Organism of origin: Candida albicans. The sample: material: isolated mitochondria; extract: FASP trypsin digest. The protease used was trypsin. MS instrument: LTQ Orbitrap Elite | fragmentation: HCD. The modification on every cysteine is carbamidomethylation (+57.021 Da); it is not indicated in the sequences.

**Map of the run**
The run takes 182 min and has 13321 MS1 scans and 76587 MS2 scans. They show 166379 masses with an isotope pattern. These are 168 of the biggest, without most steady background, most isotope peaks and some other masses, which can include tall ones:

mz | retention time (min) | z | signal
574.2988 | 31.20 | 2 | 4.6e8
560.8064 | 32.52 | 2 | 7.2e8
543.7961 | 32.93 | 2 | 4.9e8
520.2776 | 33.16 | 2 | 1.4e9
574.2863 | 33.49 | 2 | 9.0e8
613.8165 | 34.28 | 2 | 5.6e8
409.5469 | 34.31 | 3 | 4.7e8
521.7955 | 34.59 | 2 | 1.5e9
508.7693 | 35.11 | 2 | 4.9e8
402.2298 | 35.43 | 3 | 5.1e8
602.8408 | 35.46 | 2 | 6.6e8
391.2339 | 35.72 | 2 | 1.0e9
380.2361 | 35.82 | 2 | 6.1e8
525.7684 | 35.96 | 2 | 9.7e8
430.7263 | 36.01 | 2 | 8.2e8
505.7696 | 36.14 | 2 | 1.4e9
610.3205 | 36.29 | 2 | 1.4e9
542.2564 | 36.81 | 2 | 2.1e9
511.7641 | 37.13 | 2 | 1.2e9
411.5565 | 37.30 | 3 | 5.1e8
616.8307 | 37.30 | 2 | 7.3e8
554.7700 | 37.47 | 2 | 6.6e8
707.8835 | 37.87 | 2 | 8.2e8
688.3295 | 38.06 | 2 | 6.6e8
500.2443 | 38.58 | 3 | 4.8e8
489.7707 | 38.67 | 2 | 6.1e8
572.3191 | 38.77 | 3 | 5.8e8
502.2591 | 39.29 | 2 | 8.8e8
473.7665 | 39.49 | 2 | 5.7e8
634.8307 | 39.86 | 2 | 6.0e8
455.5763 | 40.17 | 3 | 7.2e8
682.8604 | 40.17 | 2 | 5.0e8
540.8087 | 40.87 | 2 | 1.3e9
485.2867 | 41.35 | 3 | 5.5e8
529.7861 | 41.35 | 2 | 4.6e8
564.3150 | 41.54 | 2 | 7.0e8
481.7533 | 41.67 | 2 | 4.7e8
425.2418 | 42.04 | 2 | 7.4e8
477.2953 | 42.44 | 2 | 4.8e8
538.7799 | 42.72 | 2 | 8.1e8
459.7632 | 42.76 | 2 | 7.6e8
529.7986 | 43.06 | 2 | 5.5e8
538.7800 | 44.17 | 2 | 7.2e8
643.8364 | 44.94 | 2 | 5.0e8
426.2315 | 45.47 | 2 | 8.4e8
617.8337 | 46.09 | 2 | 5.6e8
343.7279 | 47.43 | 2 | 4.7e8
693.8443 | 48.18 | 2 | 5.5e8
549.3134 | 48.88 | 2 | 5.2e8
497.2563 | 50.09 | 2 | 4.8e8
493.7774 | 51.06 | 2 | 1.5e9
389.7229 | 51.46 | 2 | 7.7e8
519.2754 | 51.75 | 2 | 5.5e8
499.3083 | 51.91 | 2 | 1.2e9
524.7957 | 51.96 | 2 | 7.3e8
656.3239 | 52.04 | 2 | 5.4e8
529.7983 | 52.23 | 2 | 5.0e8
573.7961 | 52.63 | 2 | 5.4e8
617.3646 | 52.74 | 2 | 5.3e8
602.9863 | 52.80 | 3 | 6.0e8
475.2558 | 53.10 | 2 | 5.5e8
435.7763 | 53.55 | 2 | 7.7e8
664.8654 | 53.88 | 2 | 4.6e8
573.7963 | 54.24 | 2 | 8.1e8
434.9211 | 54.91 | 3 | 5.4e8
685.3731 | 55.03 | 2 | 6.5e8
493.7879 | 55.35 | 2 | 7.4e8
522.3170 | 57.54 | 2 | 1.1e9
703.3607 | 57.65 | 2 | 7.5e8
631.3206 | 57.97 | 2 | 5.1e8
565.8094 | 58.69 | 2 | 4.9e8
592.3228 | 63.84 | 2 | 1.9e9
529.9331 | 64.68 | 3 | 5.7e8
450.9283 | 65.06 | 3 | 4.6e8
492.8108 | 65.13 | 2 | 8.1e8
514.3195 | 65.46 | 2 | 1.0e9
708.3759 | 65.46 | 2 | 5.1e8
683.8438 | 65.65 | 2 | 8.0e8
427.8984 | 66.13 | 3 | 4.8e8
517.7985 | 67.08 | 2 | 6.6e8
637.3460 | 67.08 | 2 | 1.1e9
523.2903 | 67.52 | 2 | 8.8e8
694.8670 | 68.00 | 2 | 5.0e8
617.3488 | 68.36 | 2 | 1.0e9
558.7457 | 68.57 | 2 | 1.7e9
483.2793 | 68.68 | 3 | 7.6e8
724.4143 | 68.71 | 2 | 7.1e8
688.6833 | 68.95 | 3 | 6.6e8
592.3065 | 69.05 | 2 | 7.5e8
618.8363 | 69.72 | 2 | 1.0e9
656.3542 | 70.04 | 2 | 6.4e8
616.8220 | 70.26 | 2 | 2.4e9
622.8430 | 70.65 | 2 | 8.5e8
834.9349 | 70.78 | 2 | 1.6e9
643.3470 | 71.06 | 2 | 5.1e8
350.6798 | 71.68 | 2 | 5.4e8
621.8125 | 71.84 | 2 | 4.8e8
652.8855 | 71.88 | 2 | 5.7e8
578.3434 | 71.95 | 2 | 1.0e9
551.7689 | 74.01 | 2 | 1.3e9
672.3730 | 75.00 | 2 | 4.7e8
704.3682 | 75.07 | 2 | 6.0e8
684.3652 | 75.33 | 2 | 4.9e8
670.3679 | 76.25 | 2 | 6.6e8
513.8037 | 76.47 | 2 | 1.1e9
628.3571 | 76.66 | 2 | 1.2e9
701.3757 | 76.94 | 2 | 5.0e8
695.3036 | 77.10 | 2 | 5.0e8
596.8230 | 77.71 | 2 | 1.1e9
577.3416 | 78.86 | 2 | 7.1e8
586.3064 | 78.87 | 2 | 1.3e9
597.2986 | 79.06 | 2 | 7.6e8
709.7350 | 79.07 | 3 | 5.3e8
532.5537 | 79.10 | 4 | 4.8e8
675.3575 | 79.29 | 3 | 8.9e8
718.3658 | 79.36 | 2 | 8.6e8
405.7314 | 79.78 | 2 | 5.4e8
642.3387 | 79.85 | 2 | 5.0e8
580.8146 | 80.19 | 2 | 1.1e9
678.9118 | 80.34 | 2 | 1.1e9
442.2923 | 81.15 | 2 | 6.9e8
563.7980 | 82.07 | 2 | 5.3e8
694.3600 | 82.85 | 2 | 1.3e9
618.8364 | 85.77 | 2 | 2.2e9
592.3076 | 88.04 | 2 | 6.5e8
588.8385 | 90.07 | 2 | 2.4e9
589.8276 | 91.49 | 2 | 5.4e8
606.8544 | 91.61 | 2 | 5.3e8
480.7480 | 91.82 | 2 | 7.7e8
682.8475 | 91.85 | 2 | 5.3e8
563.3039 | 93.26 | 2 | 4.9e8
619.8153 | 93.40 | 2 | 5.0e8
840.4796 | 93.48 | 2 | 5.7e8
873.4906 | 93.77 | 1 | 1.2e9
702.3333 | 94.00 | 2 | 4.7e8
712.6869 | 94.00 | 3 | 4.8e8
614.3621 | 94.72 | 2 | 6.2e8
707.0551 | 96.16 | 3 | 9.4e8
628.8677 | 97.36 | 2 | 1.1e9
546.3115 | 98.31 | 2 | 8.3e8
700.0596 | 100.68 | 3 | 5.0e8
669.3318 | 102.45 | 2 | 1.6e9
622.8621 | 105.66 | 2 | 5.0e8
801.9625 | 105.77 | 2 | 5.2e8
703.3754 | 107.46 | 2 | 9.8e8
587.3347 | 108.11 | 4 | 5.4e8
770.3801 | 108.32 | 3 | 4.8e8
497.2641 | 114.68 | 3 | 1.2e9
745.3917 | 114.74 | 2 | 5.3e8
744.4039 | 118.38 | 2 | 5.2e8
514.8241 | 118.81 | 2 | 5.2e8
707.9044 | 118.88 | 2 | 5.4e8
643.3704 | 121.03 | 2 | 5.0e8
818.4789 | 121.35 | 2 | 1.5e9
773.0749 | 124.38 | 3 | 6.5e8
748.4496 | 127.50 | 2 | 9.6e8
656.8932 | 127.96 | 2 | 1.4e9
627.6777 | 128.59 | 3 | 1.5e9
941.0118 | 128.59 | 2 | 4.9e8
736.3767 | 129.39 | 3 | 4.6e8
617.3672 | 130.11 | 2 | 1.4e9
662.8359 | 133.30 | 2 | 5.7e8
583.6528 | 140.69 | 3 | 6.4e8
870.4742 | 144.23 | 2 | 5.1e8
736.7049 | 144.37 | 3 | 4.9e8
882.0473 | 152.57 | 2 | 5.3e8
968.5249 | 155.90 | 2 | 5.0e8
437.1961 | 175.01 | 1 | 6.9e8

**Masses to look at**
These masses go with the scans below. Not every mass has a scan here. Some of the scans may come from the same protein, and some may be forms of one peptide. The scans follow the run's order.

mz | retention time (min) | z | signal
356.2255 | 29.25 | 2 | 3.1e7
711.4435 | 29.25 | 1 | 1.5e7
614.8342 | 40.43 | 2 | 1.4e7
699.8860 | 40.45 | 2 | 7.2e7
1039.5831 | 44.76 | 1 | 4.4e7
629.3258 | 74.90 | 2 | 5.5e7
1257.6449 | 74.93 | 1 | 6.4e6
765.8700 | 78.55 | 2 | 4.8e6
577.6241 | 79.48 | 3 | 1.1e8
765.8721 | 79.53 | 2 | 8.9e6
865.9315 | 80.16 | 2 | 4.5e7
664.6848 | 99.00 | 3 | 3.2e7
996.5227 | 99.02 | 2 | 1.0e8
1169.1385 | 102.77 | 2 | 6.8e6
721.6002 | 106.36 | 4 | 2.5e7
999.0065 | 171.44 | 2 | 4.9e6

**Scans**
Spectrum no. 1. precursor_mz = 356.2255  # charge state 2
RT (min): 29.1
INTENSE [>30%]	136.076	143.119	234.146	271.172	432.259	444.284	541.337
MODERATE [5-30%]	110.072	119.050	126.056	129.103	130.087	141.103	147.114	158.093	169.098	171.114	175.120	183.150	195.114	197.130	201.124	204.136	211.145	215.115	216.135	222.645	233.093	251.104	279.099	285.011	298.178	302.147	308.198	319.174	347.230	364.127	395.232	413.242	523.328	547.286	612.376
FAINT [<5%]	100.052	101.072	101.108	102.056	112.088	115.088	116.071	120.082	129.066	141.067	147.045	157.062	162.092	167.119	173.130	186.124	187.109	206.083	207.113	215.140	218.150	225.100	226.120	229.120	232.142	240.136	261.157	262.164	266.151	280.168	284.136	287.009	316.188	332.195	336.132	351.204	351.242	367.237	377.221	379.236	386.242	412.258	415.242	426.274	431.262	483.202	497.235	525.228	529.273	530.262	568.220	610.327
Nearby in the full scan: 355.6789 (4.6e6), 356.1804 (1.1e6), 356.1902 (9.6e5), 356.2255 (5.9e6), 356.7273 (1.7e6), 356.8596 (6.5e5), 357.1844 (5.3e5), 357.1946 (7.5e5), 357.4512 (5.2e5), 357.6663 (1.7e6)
Sequence: VAPPISK
Confidence in the match: 0.99
Protein: Acyl carrier protein (ACP12, Q5AHH7)
Fragment matches: 147.11 -> y1, 234.15 -> y2, 347.23 -> y3, 444.28 -> y4, 222.65 -> y4 2+, 541.34 -> y5, 271.17 -> y5 2+, 612.38 -> y6, 171.11 -> b2, 129.10 -> y1-H2O, 130.09 -> y1-NH3, 216.14 -> y2-H2O, 426.27 -> y4-H2O, 523.33 -> y5-H2O, 262.16 -> y5-H2O 2+, 298.18 -> y6-NH3 2+, 143.12 -> a2, 141.10 -> int AP-CO, 167.12 -> int PP-CO, 169.10 -> int AP, 173.13 -> int IS-CO, 183.15 -> int PI-CO, 195.11 -> int PP, 201.12 -> int IS, 211.15 -> int PI, 266.15 -> int APP, 308.20 -> int PPI, 379.24 -> int APPI, 395.23 -> int PPIS, 101.11 -> imm K

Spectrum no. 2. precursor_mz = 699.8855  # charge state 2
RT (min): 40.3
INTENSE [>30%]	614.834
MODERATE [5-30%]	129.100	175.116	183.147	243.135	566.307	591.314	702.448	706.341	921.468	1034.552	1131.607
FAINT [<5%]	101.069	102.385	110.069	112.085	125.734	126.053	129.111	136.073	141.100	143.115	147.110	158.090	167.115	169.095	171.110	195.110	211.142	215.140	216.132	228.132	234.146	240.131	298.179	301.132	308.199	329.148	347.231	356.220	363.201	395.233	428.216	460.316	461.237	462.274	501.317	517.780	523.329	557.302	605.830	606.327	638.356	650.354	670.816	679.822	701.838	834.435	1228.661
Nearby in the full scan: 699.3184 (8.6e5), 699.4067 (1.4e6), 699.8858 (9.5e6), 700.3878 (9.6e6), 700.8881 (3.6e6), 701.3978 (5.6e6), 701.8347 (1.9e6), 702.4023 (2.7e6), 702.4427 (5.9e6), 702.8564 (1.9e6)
Against scan 1, the neutral mass is about 687.32 Da heavier. Moved by the same mass, divided by the ion's charge: that scan's y1 to 834.44 (y7 here), y2 to 921.47 (y8 here), y3 to 1034.55 (y9 here), y4 to 1131.61 (y10 here), y4 2+ to 566.31 (y10 2+ here).
Sequence: VAPPISKDEVTSR
Confidence in the match: 0.99
Protein: Acyl carrier protein (ACP12, Q5AHH7)
Fragment matches: 363.20 -> y3, 462.27 -> y4, 591.31 -> y5, 706.34 -> y6, 834.44 -> y7, 921.47 -> y8, 461.24 -> y8 2+, 1034.55 -> y9, 517.78 -> y9 2+, 1131.61 -> y10, 566.31 -> y10 2+, 1228.66 -> y11, 614.83 -> y11 2+, 650.35 -> y12 2+, 557.30 -> y10-H2O 2+, 605.83 -> y11-H2O 2+, 606.33 -> y11-NH3 2+, 298.18 -> int PIS, 308.20 -> int PPI, 395.23 -> int PPIS, 523.33 -> int PPISK, 638.36 -> int PPISKD

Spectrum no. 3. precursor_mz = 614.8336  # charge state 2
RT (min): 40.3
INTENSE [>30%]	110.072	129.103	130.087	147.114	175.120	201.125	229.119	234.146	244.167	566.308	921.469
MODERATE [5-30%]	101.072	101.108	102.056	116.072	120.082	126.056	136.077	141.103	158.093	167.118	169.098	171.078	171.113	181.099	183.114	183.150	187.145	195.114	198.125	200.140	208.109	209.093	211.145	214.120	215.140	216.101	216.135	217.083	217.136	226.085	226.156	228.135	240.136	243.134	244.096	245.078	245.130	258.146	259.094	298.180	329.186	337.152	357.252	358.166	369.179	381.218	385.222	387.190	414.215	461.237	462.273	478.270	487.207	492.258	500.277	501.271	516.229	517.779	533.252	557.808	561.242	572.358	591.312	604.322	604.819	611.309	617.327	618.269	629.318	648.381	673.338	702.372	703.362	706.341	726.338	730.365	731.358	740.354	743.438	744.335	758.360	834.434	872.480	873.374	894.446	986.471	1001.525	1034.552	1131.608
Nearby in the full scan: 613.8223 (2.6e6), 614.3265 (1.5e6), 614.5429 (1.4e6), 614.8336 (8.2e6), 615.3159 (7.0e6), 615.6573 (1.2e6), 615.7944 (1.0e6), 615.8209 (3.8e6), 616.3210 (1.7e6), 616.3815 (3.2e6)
Compared with scan 2, the neutral mass is about 170.10 Da lighter. The two peak together, so the shorter may have broken off the longer in the ion source. The peaks in common include that scan's y6, y7, y8, y8 2+, y9, y9 2+, y10 and y10 2+.
Sequence: PPISKDEVTSR
Confidence in the match: 0.99
Protein: Acyl carrier protein (ACP12, Q5AHH7)
Fragment matches: 175.12 -> y1, 462.27 -> y4, 591.31 -> y5, 706.34 -> y6, 834.43 -> y7, 921.47 -> y8, 461.24 -> y8 2+, 1034.55 -> y9, 517.78 -> y9 2+, 1131.61 -> y10, 566.31 -> y10 2+, 195.11 -> b2, 158.09 -> y1-NH3, 167.12 -> a2, 101.11 -> imm K, 102.06 -> imm E

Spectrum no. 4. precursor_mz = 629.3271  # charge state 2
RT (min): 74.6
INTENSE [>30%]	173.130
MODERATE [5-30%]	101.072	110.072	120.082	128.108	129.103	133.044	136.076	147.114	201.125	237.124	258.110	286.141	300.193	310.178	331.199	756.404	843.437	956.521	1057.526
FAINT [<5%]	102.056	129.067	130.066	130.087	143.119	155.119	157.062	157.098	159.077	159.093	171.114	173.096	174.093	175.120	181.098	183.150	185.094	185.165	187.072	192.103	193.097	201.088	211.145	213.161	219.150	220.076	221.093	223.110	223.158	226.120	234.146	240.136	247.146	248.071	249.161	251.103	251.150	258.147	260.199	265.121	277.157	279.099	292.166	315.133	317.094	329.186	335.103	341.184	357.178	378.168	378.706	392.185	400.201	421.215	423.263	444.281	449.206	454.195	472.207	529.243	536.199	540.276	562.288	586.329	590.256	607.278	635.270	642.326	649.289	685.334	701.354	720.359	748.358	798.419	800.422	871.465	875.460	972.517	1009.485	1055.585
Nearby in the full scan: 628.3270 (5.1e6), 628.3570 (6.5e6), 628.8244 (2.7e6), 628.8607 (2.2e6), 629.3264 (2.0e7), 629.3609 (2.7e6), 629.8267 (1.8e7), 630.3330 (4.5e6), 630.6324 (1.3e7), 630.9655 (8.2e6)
Sequence: TVGEAVDYIYK
Confidence in the match: 0.99
Protein: Acyl carrier protein (ACP12, Q5AHH7)
Fragment matches: 147.11 -> y1, 310.18 -> y2, 423.26 -> y3, 586.33 -> y4, 701.35 -> y5, 800.42 -> y6, 871.47 -> y7, 1057.53 -> y9, 201.13 -> b2, 258.15 -> b3, 129.10 -> y1-H2O, 130.09 -> y1-NH3, 292.17 -> y2-H2O, 240.14 -> b3-H2O, 173.13 -> a2, 143.12 -> int AV-CO, 157.10 -> int VG, 159.08 -> int GE-CO, 171.11 -> int AV, 187.07 -> int GE, 201.09 -> int EA, 249.16 -> int YI-CO, 251.10 -> int DY-CO, 258.11 -> int GEA, 277.16 -> int YI, 279.10 -> int DY, 286.14 -> int VGE, 357.18 -> int VGEA, 378.17 -> int VDY, 392.19 -> int DYI, 449.21 -> int AVDY, 102.06 -> imm E, 136.08 -> imm Y
Probable co-eluting peptide: SLVLSPQNIER [z=2] - 175.12 -> y1, 300.19 -> b3, 756.40 -> y6, 843.44 -> y7, 956.52 -> y8, 1055.59 -> y9

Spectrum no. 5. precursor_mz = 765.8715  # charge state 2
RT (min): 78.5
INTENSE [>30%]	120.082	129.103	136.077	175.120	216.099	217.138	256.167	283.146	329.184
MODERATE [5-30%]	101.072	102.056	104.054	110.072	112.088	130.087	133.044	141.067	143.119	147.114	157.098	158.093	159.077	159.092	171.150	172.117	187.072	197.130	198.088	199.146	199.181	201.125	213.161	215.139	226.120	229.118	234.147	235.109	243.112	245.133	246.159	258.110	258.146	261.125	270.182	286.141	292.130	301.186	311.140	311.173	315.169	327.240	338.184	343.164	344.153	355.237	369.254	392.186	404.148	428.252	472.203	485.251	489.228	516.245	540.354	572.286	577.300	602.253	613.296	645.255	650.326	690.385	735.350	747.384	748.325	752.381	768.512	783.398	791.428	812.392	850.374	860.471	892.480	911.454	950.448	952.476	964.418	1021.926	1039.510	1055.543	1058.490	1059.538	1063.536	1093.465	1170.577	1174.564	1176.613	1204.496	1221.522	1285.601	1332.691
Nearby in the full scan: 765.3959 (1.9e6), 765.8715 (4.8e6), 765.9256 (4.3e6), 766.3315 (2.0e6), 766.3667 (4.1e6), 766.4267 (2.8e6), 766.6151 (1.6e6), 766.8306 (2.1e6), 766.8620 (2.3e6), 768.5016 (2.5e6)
Sequence: GEAVDYIYKEESK
Confidence in the match: 0.80
Close rivals: none of these (confidence 0.20)
Protein: Acyl carrier protein (ACP12, Q5AHH7), if the peptide is right
Fragment matches: 147.11 -> y1, 234.15 -> y2, 783.40 -> y6, 1059.54 -> y8, 1174.56 -> y9, 187.07 -> b2, 258.11 -> b3, 472.20 -> b5, 1039.51 -> b9, 129.10 -> y1-H2O, 130.09 -> y1-NH3, 159.08 -> a2, 102.06 -> imm E, 136.08 -> imm Y

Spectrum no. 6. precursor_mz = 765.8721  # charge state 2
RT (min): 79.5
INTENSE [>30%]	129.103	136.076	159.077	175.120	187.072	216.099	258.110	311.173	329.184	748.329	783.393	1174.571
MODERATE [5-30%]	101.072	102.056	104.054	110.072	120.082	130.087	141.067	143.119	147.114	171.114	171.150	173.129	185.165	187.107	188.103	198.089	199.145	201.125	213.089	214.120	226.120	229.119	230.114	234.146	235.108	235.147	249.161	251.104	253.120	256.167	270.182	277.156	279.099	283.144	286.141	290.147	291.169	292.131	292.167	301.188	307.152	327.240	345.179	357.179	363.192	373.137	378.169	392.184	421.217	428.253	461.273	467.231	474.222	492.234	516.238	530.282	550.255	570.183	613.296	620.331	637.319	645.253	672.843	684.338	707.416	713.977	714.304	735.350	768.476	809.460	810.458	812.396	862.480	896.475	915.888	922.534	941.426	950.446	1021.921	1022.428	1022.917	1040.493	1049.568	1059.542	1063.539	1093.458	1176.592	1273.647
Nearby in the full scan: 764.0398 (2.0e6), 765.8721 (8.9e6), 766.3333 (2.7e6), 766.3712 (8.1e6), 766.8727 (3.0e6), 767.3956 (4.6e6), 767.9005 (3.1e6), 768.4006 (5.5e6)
Sequence: GEAVDYIYKEESK
Confidence in the match: 0.99
Protein: Acyl carrier protein (ACP12, Q5AHH7)
Fragment matches: 147.11 -> y1, 234.15 -> y2, 363.19 -> y3, 492.23 -> y4, 620.33 -> y5, 783.39 -> y6, 896.48 -> y7, 1059.54 -> y8, 1174.57 -> y9, 1273.65 -> y10, 637.32 -> y10 2+, 672.84 -> y11 2+, 187.07 -> b2, 258.11 -> b3, 357.18 -> b4, 129.10 -> y1-H2O, 130.09 -> y1-NH3, 345.18 -> y3-H2O, 474.22 -> y4-H2O, 159.08 -> a2, 230.11 -> a3, 329.18 -> a4, 286.14 -> int AVD, 378.17 -> int VDY, 392.18 -> int DYI, 550.26 -> int YKEE, 102.06 -> imm E, 136.08 -> imm Y, 235.15 -> y2 isotope

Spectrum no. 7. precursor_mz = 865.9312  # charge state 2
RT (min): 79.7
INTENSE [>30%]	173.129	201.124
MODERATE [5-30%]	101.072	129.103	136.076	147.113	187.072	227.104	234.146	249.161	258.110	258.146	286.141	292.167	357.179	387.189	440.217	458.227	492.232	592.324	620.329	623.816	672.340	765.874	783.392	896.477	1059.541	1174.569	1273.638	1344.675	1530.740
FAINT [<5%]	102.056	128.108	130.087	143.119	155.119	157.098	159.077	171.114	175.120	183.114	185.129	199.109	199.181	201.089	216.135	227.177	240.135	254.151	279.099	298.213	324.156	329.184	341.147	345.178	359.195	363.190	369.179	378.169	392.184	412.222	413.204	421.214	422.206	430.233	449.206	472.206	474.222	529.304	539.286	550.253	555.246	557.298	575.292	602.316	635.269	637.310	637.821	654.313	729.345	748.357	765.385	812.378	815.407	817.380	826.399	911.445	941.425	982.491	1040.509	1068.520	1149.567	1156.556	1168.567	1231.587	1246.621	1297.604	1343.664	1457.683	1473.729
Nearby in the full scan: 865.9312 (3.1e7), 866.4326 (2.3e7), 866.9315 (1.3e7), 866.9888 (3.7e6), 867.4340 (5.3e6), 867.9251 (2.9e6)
Relative to scan 6, this peptide measures about 200.12 Da heavier. Shared peaks include that scan's y3, y4, y5, y6, y7, y8, y9 and y10. Shifted by that mass: that scan's b2 to 387.19 (b4 here), b3 to 458.23 (b5 here), b4 to 557.30 (b6 here).
Sequence: TVGEAVDYIYKEESK
Confidence in the match: 0.99
Protein: Acyl carrier protein (ACP12, Q5AHH7)
Fragment matches: 147.11 -> y1, 234.15 -> y2, 363.19 -> y3, 492.23 -> y4, 620.33 -> y5, 783.39 -> y6, 896.48 -> y7, 1059.54 -> y8, 1174.57 -> y9, 1273.64 -> y10, 1344.68 -> y11, 1473.73 -> y12, 1530.74 -> y13, 765.87 -> y13 2+, 815.41 -> y14 2+, 201.12 -> b2, 258.15 -> b3, 387.19 -> b4, 458.23 -> b5, 557.30 -> b6, 129.10 -> y1-H2O, 130.09 -> y1-NH3, 216.14 -> y2-H2O, 345.18 -> y3-H2O, 474.22 -> y4-H2O, 602.32 -> y5-H2O, 765.39 -> y6-H2O, 1156.56 -> y9-H2O, 183.11 -> b2-H2O, 240.14 -> b3-H2O, 369.18 -> b4-H2O, 440.22 -> b5-H2O, 539.29 -> b6-H2O, 654.31 -> b7-H2O, 817.38 -> b8-H2O, 173.13 -> a2, 359.20 -> a4, 430.23 -> a5, 529.30 -> a6, 143.12 -> int AV-CO, 157.10 -> int VG, 159.08 -> int GE-CO, 171.11 -> int AV, 187.07 -> int GE, 201.09 -> int EA, 258.11 -> int GEA, 279.10 -> int DY, 286.14 -> int VGE, 292.17 -> int YK, 357.18 -> int VGEA, 378.17 -> int VDY, 392.18 -> int DYI, 449.21 -> int AVDY, 550.25 -> int YKEE, 555.25 -> int DYIY, 102.06 -> imm E, 136.08 -> imm Y

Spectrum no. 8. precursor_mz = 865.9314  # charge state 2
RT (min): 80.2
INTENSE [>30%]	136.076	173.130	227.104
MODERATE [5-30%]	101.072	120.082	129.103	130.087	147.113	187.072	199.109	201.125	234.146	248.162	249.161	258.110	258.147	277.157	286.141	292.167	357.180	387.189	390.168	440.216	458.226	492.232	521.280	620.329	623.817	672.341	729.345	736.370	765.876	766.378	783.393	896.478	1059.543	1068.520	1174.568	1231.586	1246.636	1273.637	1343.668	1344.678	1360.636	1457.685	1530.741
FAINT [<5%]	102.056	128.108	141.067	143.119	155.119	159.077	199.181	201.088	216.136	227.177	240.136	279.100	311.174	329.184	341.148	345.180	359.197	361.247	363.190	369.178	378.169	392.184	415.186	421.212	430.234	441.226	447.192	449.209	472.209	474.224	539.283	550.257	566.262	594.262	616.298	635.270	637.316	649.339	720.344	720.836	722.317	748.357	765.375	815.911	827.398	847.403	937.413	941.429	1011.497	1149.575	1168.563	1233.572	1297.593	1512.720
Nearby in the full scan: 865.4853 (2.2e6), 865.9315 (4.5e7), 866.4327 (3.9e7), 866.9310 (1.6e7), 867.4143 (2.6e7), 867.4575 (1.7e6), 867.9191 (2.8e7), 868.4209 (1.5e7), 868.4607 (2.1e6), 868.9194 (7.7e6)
Same precursor as scan 7. Shared peaks include that scan's y6, y7, y8, y9, y10, y11, y13 and y13 2+.
Sequence: TVGEAVDYIYKEESK
Confidence in the match: 0.99
Protein: Acyl carrier protein (ACP12, Q5AHH7)
Fragment matches: 147.11 -> y1, 234.15 -> y2, 363.19 -> y3, 492.23 -> y4, 620.33 -> y5, 783.39 -> y6, 896.48 -> y7, 1059.54 -> y8, 1174.57 -> y9, 1273.64 -> y10, 1344.68 -> y11, 1530.74 -> y13, 765.88 -> y13 2+, 201.13 -> b2, 258.15 -> b3, 387.19 -> b4, 458.23 -> b5, 129.10 -> y1-H2O, 130.09 -> y1-NH3, 216.14 -> y2-H2O, 345.18 -> y3-H2O, 474.22 -> y4-H2O, 765.38 -> y6-H2O, 1512.72 -> y13-H2O, 240.14 -> b3-H2O, 369.18 -> b4-H2O, 440.22 -> b5-H2O, 539.28 -> b6-H2O, 173.13 -> a2, 359.20 -> a4, 430.23 -> a5, 159.08 -> int GE-CO, 187.07 -> int GE, 201.09 -> int EA, 249.16 -> int YI-CO, 258.11 -> int GEA, 277.16 -> int YI, 279.10 -> int DY, 286.14 -> int VGE, 292.17 -> int YK, 357.18 -> int VGEA, 378.17 -> int VDY, 392.18 -> int DYI, 415.19 -> int EAVD, 421.21 -> int YKE, 449.21 -> int AVDY, 550.26 -> int YKEE, 102.06 -> imm E, 136.08 -> imm Y, 766.38 -> y13 2+ isotope

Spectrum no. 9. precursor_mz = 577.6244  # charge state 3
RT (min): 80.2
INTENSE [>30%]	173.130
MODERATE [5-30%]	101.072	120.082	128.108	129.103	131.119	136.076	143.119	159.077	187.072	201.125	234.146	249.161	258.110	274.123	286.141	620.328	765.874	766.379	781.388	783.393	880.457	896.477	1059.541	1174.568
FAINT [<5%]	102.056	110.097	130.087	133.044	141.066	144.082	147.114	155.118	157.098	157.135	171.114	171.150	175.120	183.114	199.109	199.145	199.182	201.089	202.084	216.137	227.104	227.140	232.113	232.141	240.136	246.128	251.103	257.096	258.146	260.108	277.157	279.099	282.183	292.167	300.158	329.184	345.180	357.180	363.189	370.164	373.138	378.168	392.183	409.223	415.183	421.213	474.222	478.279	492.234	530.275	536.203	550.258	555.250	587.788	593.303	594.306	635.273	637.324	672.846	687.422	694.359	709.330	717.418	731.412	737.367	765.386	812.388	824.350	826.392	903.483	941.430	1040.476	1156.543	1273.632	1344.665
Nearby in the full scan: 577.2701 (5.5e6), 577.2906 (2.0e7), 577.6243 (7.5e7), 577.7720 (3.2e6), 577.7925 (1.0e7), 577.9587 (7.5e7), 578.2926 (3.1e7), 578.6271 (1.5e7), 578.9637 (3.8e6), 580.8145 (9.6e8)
Same neutral mass as scan 8, at another charge and at about the same time. The peaks in common include scan 8's y5, y6, y7, y8, y9, y10, y11 and y13 2+.
Sequence: TVGEAVDYIYKEESK
Confidence in the match: 0.99
Protein: Acyl carrier protein (ACP12, Q5AHH7)
Fragment matches: 147.11 -> y1, 234.15 -> y2, 363.19 -> y3, 492.23 -> y4, 620.33 -> y5, 783.39 -> y6, 896.48 -> y7, 1059.54 -> y8, 530.28 -> y8 2+, 1174.57 -> y9, 587.79 -> y9 2+, 1273.63 -> y10, 637.32 -> y10 2+, 1344.67 -> y11, 672.85 -> y11 2+, 737.37 -> y12 2+, 765.87 -> y13 2+, 201.13 -> b2, 258.15 -> b3, 129.10 -> y1-H2O, 130.09 -> y1-NH3, 216.14 -> y2-H2O, 345.18 -> y3-H2O, 474.22 -> y4-H2O, 765.39 -> y6-H2O, 183.11 -> b2-H2O, 240.14 -> b3-H2O, 173.13 -> a2, 143.12 -> int AV-CO, 157.10 -> int VG, 159.08 -> int GE-CO, 171.11 -> int AV, 187.07 -> int GE, 201.09 -> int EA, 249.16 -> int YI-CO, 251.10 -> int DY-CO, 258.11 -> int GEA, 277.16 -> int YI, 279.10 -> int DY, 286.14 -> int VGE, 292.17 -> int YK, 300.16 -> int EAV, 357.18 -> int VGEA, 378.17 -> int VDY, 392.18 -> int DYI, 415.18 -> int EAVD, 421.21 -> int YKE, 555.25 -> int DYIY, 102.06 -> imm E, 136.08 -> imm Y, 766.38 -> y13 2+ isotope

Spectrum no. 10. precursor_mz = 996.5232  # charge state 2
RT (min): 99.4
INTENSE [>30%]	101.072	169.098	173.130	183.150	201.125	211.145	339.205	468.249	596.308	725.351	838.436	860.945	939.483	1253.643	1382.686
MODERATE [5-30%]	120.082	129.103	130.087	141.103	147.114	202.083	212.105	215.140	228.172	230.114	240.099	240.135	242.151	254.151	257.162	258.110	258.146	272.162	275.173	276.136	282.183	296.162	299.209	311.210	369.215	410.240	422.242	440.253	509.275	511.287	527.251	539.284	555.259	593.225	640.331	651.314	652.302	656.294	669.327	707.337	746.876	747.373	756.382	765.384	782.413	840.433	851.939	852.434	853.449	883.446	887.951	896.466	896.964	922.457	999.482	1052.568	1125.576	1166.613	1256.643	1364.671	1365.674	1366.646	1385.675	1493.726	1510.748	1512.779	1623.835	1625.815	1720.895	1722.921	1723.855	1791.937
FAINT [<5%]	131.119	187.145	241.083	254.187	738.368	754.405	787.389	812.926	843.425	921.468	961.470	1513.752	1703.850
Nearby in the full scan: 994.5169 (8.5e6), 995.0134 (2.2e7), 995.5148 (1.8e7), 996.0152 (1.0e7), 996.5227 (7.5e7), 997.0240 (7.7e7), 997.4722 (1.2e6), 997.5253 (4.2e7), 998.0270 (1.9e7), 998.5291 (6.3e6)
Sequence: TVAPLQESNITLESSFQK
Confidence in the match: 0.99
Protein: Acyl carrier protein (ACP12, Q5AHH7)
Fragment matches: 147.11 -> y1, 275.17 -> y2, 422.24 -> y3, 509.28 -> y4, 596.31 -> y5, 725.35 -> y6, 838.44 -> y7, 939.48 -> y8, 1052.57 -> y9, 1166.61 -> y10, 1253.64 -> y11, 1382.69 -> y12, 1510.75 -> y13, 1623.84 -> y14, 1720.90 -> y15, 860.95 -> y15 2+, 1791.94 -> y16, 896.47 -> y16 2+, 201.13 -> b2, 272.16 -> b3, 369.22 -> b4, 129.10 -> y1-H2O, 130.09 -> y1-NH3, 257.16 -> y2-H2O, 258.15 -> y2-NH3, 707.34 -> y6-H2O, 921.47 -> y8-H2O, 1364.67 -> y12-H2O, 1365.67 -> y12-NH3, 1493.73 -> y13-NH3, 746.88 -> y13-H2O 2+, 1703.85 -> y15-NH3, 851.94 -> y15-H2O 2+, 852.43 -> y15-NH3 2+, 887.95 -> y16-NH3 2+, 254.15 -> b3-H2O, 173.13 -> a2, 141.10 -> int AP-CO, 169.10 -> int AP, 183.15 -> int PL-CO, 187.15 -> int IT-CO, 202.08 -> int SN, 211.15 -> int PL, 215.14 -> int IT, 230.11 -> int QE-CO, 240.10 -> int QE-H2O, 242.15 -> int LQ, 258.11 -> int QE, 276.14 -> int FQ, 282.18 -> int APL, 339.21 -> int PLQ, 410.24 -> int APLQ, 468.25 -> int PLQE, 669.33 -> int PLQESN, 101.07 -> imm Q, 120.08 -> imm F, 747.37 -> y13-H2O 2+ isotope, 896.96 -> y16 2+ isotope

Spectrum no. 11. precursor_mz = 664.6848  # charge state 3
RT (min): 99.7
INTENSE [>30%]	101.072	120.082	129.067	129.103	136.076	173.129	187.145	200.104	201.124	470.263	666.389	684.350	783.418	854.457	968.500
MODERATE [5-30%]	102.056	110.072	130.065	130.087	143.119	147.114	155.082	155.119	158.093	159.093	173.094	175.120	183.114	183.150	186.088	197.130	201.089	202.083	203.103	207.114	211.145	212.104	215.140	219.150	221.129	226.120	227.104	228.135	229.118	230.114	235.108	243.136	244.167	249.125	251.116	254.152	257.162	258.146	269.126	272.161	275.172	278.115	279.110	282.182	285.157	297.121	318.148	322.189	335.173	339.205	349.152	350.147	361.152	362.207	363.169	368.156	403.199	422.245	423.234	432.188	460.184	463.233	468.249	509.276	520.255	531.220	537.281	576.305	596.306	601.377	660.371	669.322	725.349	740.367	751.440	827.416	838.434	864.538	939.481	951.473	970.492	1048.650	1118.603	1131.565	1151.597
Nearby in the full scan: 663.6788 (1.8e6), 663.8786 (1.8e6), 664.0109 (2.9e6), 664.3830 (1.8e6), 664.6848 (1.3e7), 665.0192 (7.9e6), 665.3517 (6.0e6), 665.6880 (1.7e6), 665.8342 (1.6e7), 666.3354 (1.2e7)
The same neutral mass as scan 10, at another charge and at about the same time. The peaks in common include that scan's y1, y2, y3, y4, y5, y6, y7 and y8.
Sequence: TVAPLQESNITLESSFQK
Confidence in the match: 0.99
Protein: Acyl carrier protein (ACP12, Q5AHH7)
Fragment matches: 147.11 -> y1, 275.17 -> y2, 422.25 -> y3, 509.28 -> y4, 596.31 -> y5, 725.35 -> y6, 838.43 -> y7, 939.48 -> y8, 201.12 -> b2, 272.16 -> b3, 129.10 -> y1-H2O, 130.09 -> y1-NH3, 257.16 -> y2-H2O, 258.15 -> y2-NH3, 183.11 -> b2-H2O, 254.15 -> b3-H2O, 173.13 -> a2, 244.17 -> a3, 282.18 -> int APL, 339.21 -> int PLQ, 363.17 -> int SFQ, 468.25 -> int PLQE, 669.32 -> int PLQESN, 101.07 -> imm Q, 102.06 -> imm E, 120.08 -> imm F

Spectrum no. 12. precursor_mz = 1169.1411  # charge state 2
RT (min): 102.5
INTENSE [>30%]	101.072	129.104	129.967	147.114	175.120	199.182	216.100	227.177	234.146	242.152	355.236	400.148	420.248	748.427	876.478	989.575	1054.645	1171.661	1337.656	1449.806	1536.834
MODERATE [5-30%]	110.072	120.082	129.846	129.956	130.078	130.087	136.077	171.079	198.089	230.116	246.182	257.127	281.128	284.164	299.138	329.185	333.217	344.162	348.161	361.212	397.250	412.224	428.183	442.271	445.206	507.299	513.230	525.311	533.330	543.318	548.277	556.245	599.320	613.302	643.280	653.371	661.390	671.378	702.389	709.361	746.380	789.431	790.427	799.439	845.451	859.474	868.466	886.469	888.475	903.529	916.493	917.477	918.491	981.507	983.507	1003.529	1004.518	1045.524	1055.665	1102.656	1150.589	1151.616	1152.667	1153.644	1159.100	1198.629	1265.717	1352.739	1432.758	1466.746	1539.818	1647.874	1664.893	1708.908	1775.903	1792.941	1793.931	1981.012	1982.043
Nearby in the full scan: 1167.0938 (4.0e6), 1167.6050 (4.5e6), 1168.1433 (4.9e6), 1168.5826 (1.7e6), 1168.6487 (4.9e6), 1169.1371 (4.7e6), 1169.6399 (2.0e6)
Sequence: no confident match

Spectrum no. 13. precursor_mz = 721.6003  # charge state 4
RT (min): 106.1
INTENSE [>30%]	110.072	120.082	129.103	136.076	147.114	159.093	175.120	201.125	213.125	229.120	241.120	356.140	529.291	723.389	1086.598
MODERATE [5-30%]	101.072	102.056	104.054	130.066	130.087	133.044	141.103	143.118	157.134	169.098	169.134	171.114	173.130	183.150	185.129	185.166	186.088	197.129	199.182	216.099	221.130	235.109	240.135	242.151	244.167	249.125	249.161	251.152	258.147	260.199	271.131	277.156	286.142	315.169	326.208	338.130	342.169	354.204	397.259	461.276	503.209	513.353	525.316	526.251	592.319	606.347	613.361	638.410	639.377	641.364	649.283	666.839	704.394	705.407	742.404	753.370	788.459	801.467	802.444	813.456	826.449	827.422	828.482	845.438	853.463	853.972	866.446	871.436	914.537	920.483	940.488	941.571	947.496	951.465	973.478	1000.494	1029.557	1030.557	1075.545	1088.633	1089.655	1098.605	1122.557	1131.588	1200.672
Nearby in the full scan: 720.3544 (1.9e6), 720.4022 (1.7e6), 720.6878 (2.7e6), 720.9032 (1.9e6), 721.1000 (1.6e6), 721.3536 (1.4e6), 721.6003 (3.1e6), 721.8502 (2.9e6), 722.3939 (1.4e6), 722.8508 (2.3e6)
Sequence: none found

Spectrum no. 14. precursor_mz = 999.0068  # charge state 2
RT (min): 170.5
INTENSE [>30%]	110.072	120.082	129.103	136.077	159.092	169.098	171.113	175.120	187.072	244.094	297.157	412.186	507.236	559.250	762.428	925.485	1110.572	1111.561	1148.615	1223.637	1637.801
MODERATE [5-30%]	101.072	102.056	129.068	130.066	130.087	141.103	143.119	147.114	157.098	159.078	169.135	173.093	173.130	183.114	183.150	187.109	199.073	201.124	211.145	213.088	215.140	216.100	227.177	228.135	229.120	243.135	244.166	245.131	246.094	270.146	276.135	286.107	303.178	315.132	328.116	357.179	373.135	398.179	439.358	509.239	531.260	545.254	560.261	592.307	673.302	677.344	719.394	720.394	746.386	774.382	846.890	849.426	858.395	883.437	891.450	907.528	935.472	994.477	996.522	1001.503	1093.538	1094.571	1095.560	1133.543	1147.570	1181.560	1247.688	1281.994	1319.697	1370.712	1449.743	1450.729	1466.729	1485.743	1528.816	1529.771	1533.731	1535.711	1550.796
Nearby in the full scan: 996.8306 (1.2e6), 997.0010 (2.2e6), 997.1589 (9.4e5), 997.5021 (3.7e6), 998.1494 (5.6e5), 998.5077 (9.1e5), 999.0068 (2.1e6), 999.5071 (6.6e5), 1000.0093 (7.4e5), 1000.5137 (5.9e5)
Sequence: no peptide assigned

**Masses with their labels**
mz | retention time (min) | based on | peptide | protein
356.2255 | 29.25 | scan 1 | VAPPISK | ACP12
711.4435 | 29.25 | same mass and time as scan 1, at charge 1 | VAPPISK | ACP12
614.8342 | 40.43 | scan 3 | PPISKDEVTSR | ACP12
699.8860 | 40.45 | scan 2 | VAPPISKDEVTSR | ACP12
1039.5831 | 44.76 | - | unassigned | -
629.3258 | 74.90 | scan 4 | TVGEAVDYIYK | ACP12
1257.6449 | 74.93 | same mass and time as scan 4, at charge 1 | TVGEAVDYIYK | ACP12
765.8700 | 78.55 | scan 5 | GEAVDYIYKEESK (uncertain) | ACP12, if the peptide is right
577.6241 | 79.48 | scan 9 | TVGEAVDYIYKEESK | ACP12
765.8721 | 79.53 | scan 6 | GEAVDYIYKEESK | ACP12
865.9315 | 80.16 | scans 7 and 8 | TVGEAVDYIYKEESK | ACP12
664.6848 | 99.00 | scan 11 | TVAPLQESNITLESSFQK | ACP12
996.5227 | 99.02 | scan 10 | TVAPLQESNITLESSFQK | ACP12
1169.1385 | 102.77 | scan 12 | unassigned | -
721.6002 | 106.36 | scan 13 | unassigned | -
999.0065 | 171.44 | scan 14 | unassigned | -

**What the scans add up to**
- Scans 1, 2, 3, 4, 6, 7, 8, 9, 10 and 11: 7 peptides of Acyl carrier protein (ACP12, Q5AHH7). These scans cover residues 26-38, 45-62 and 96-110 of its 110 residues. Scan 5 may belong here too.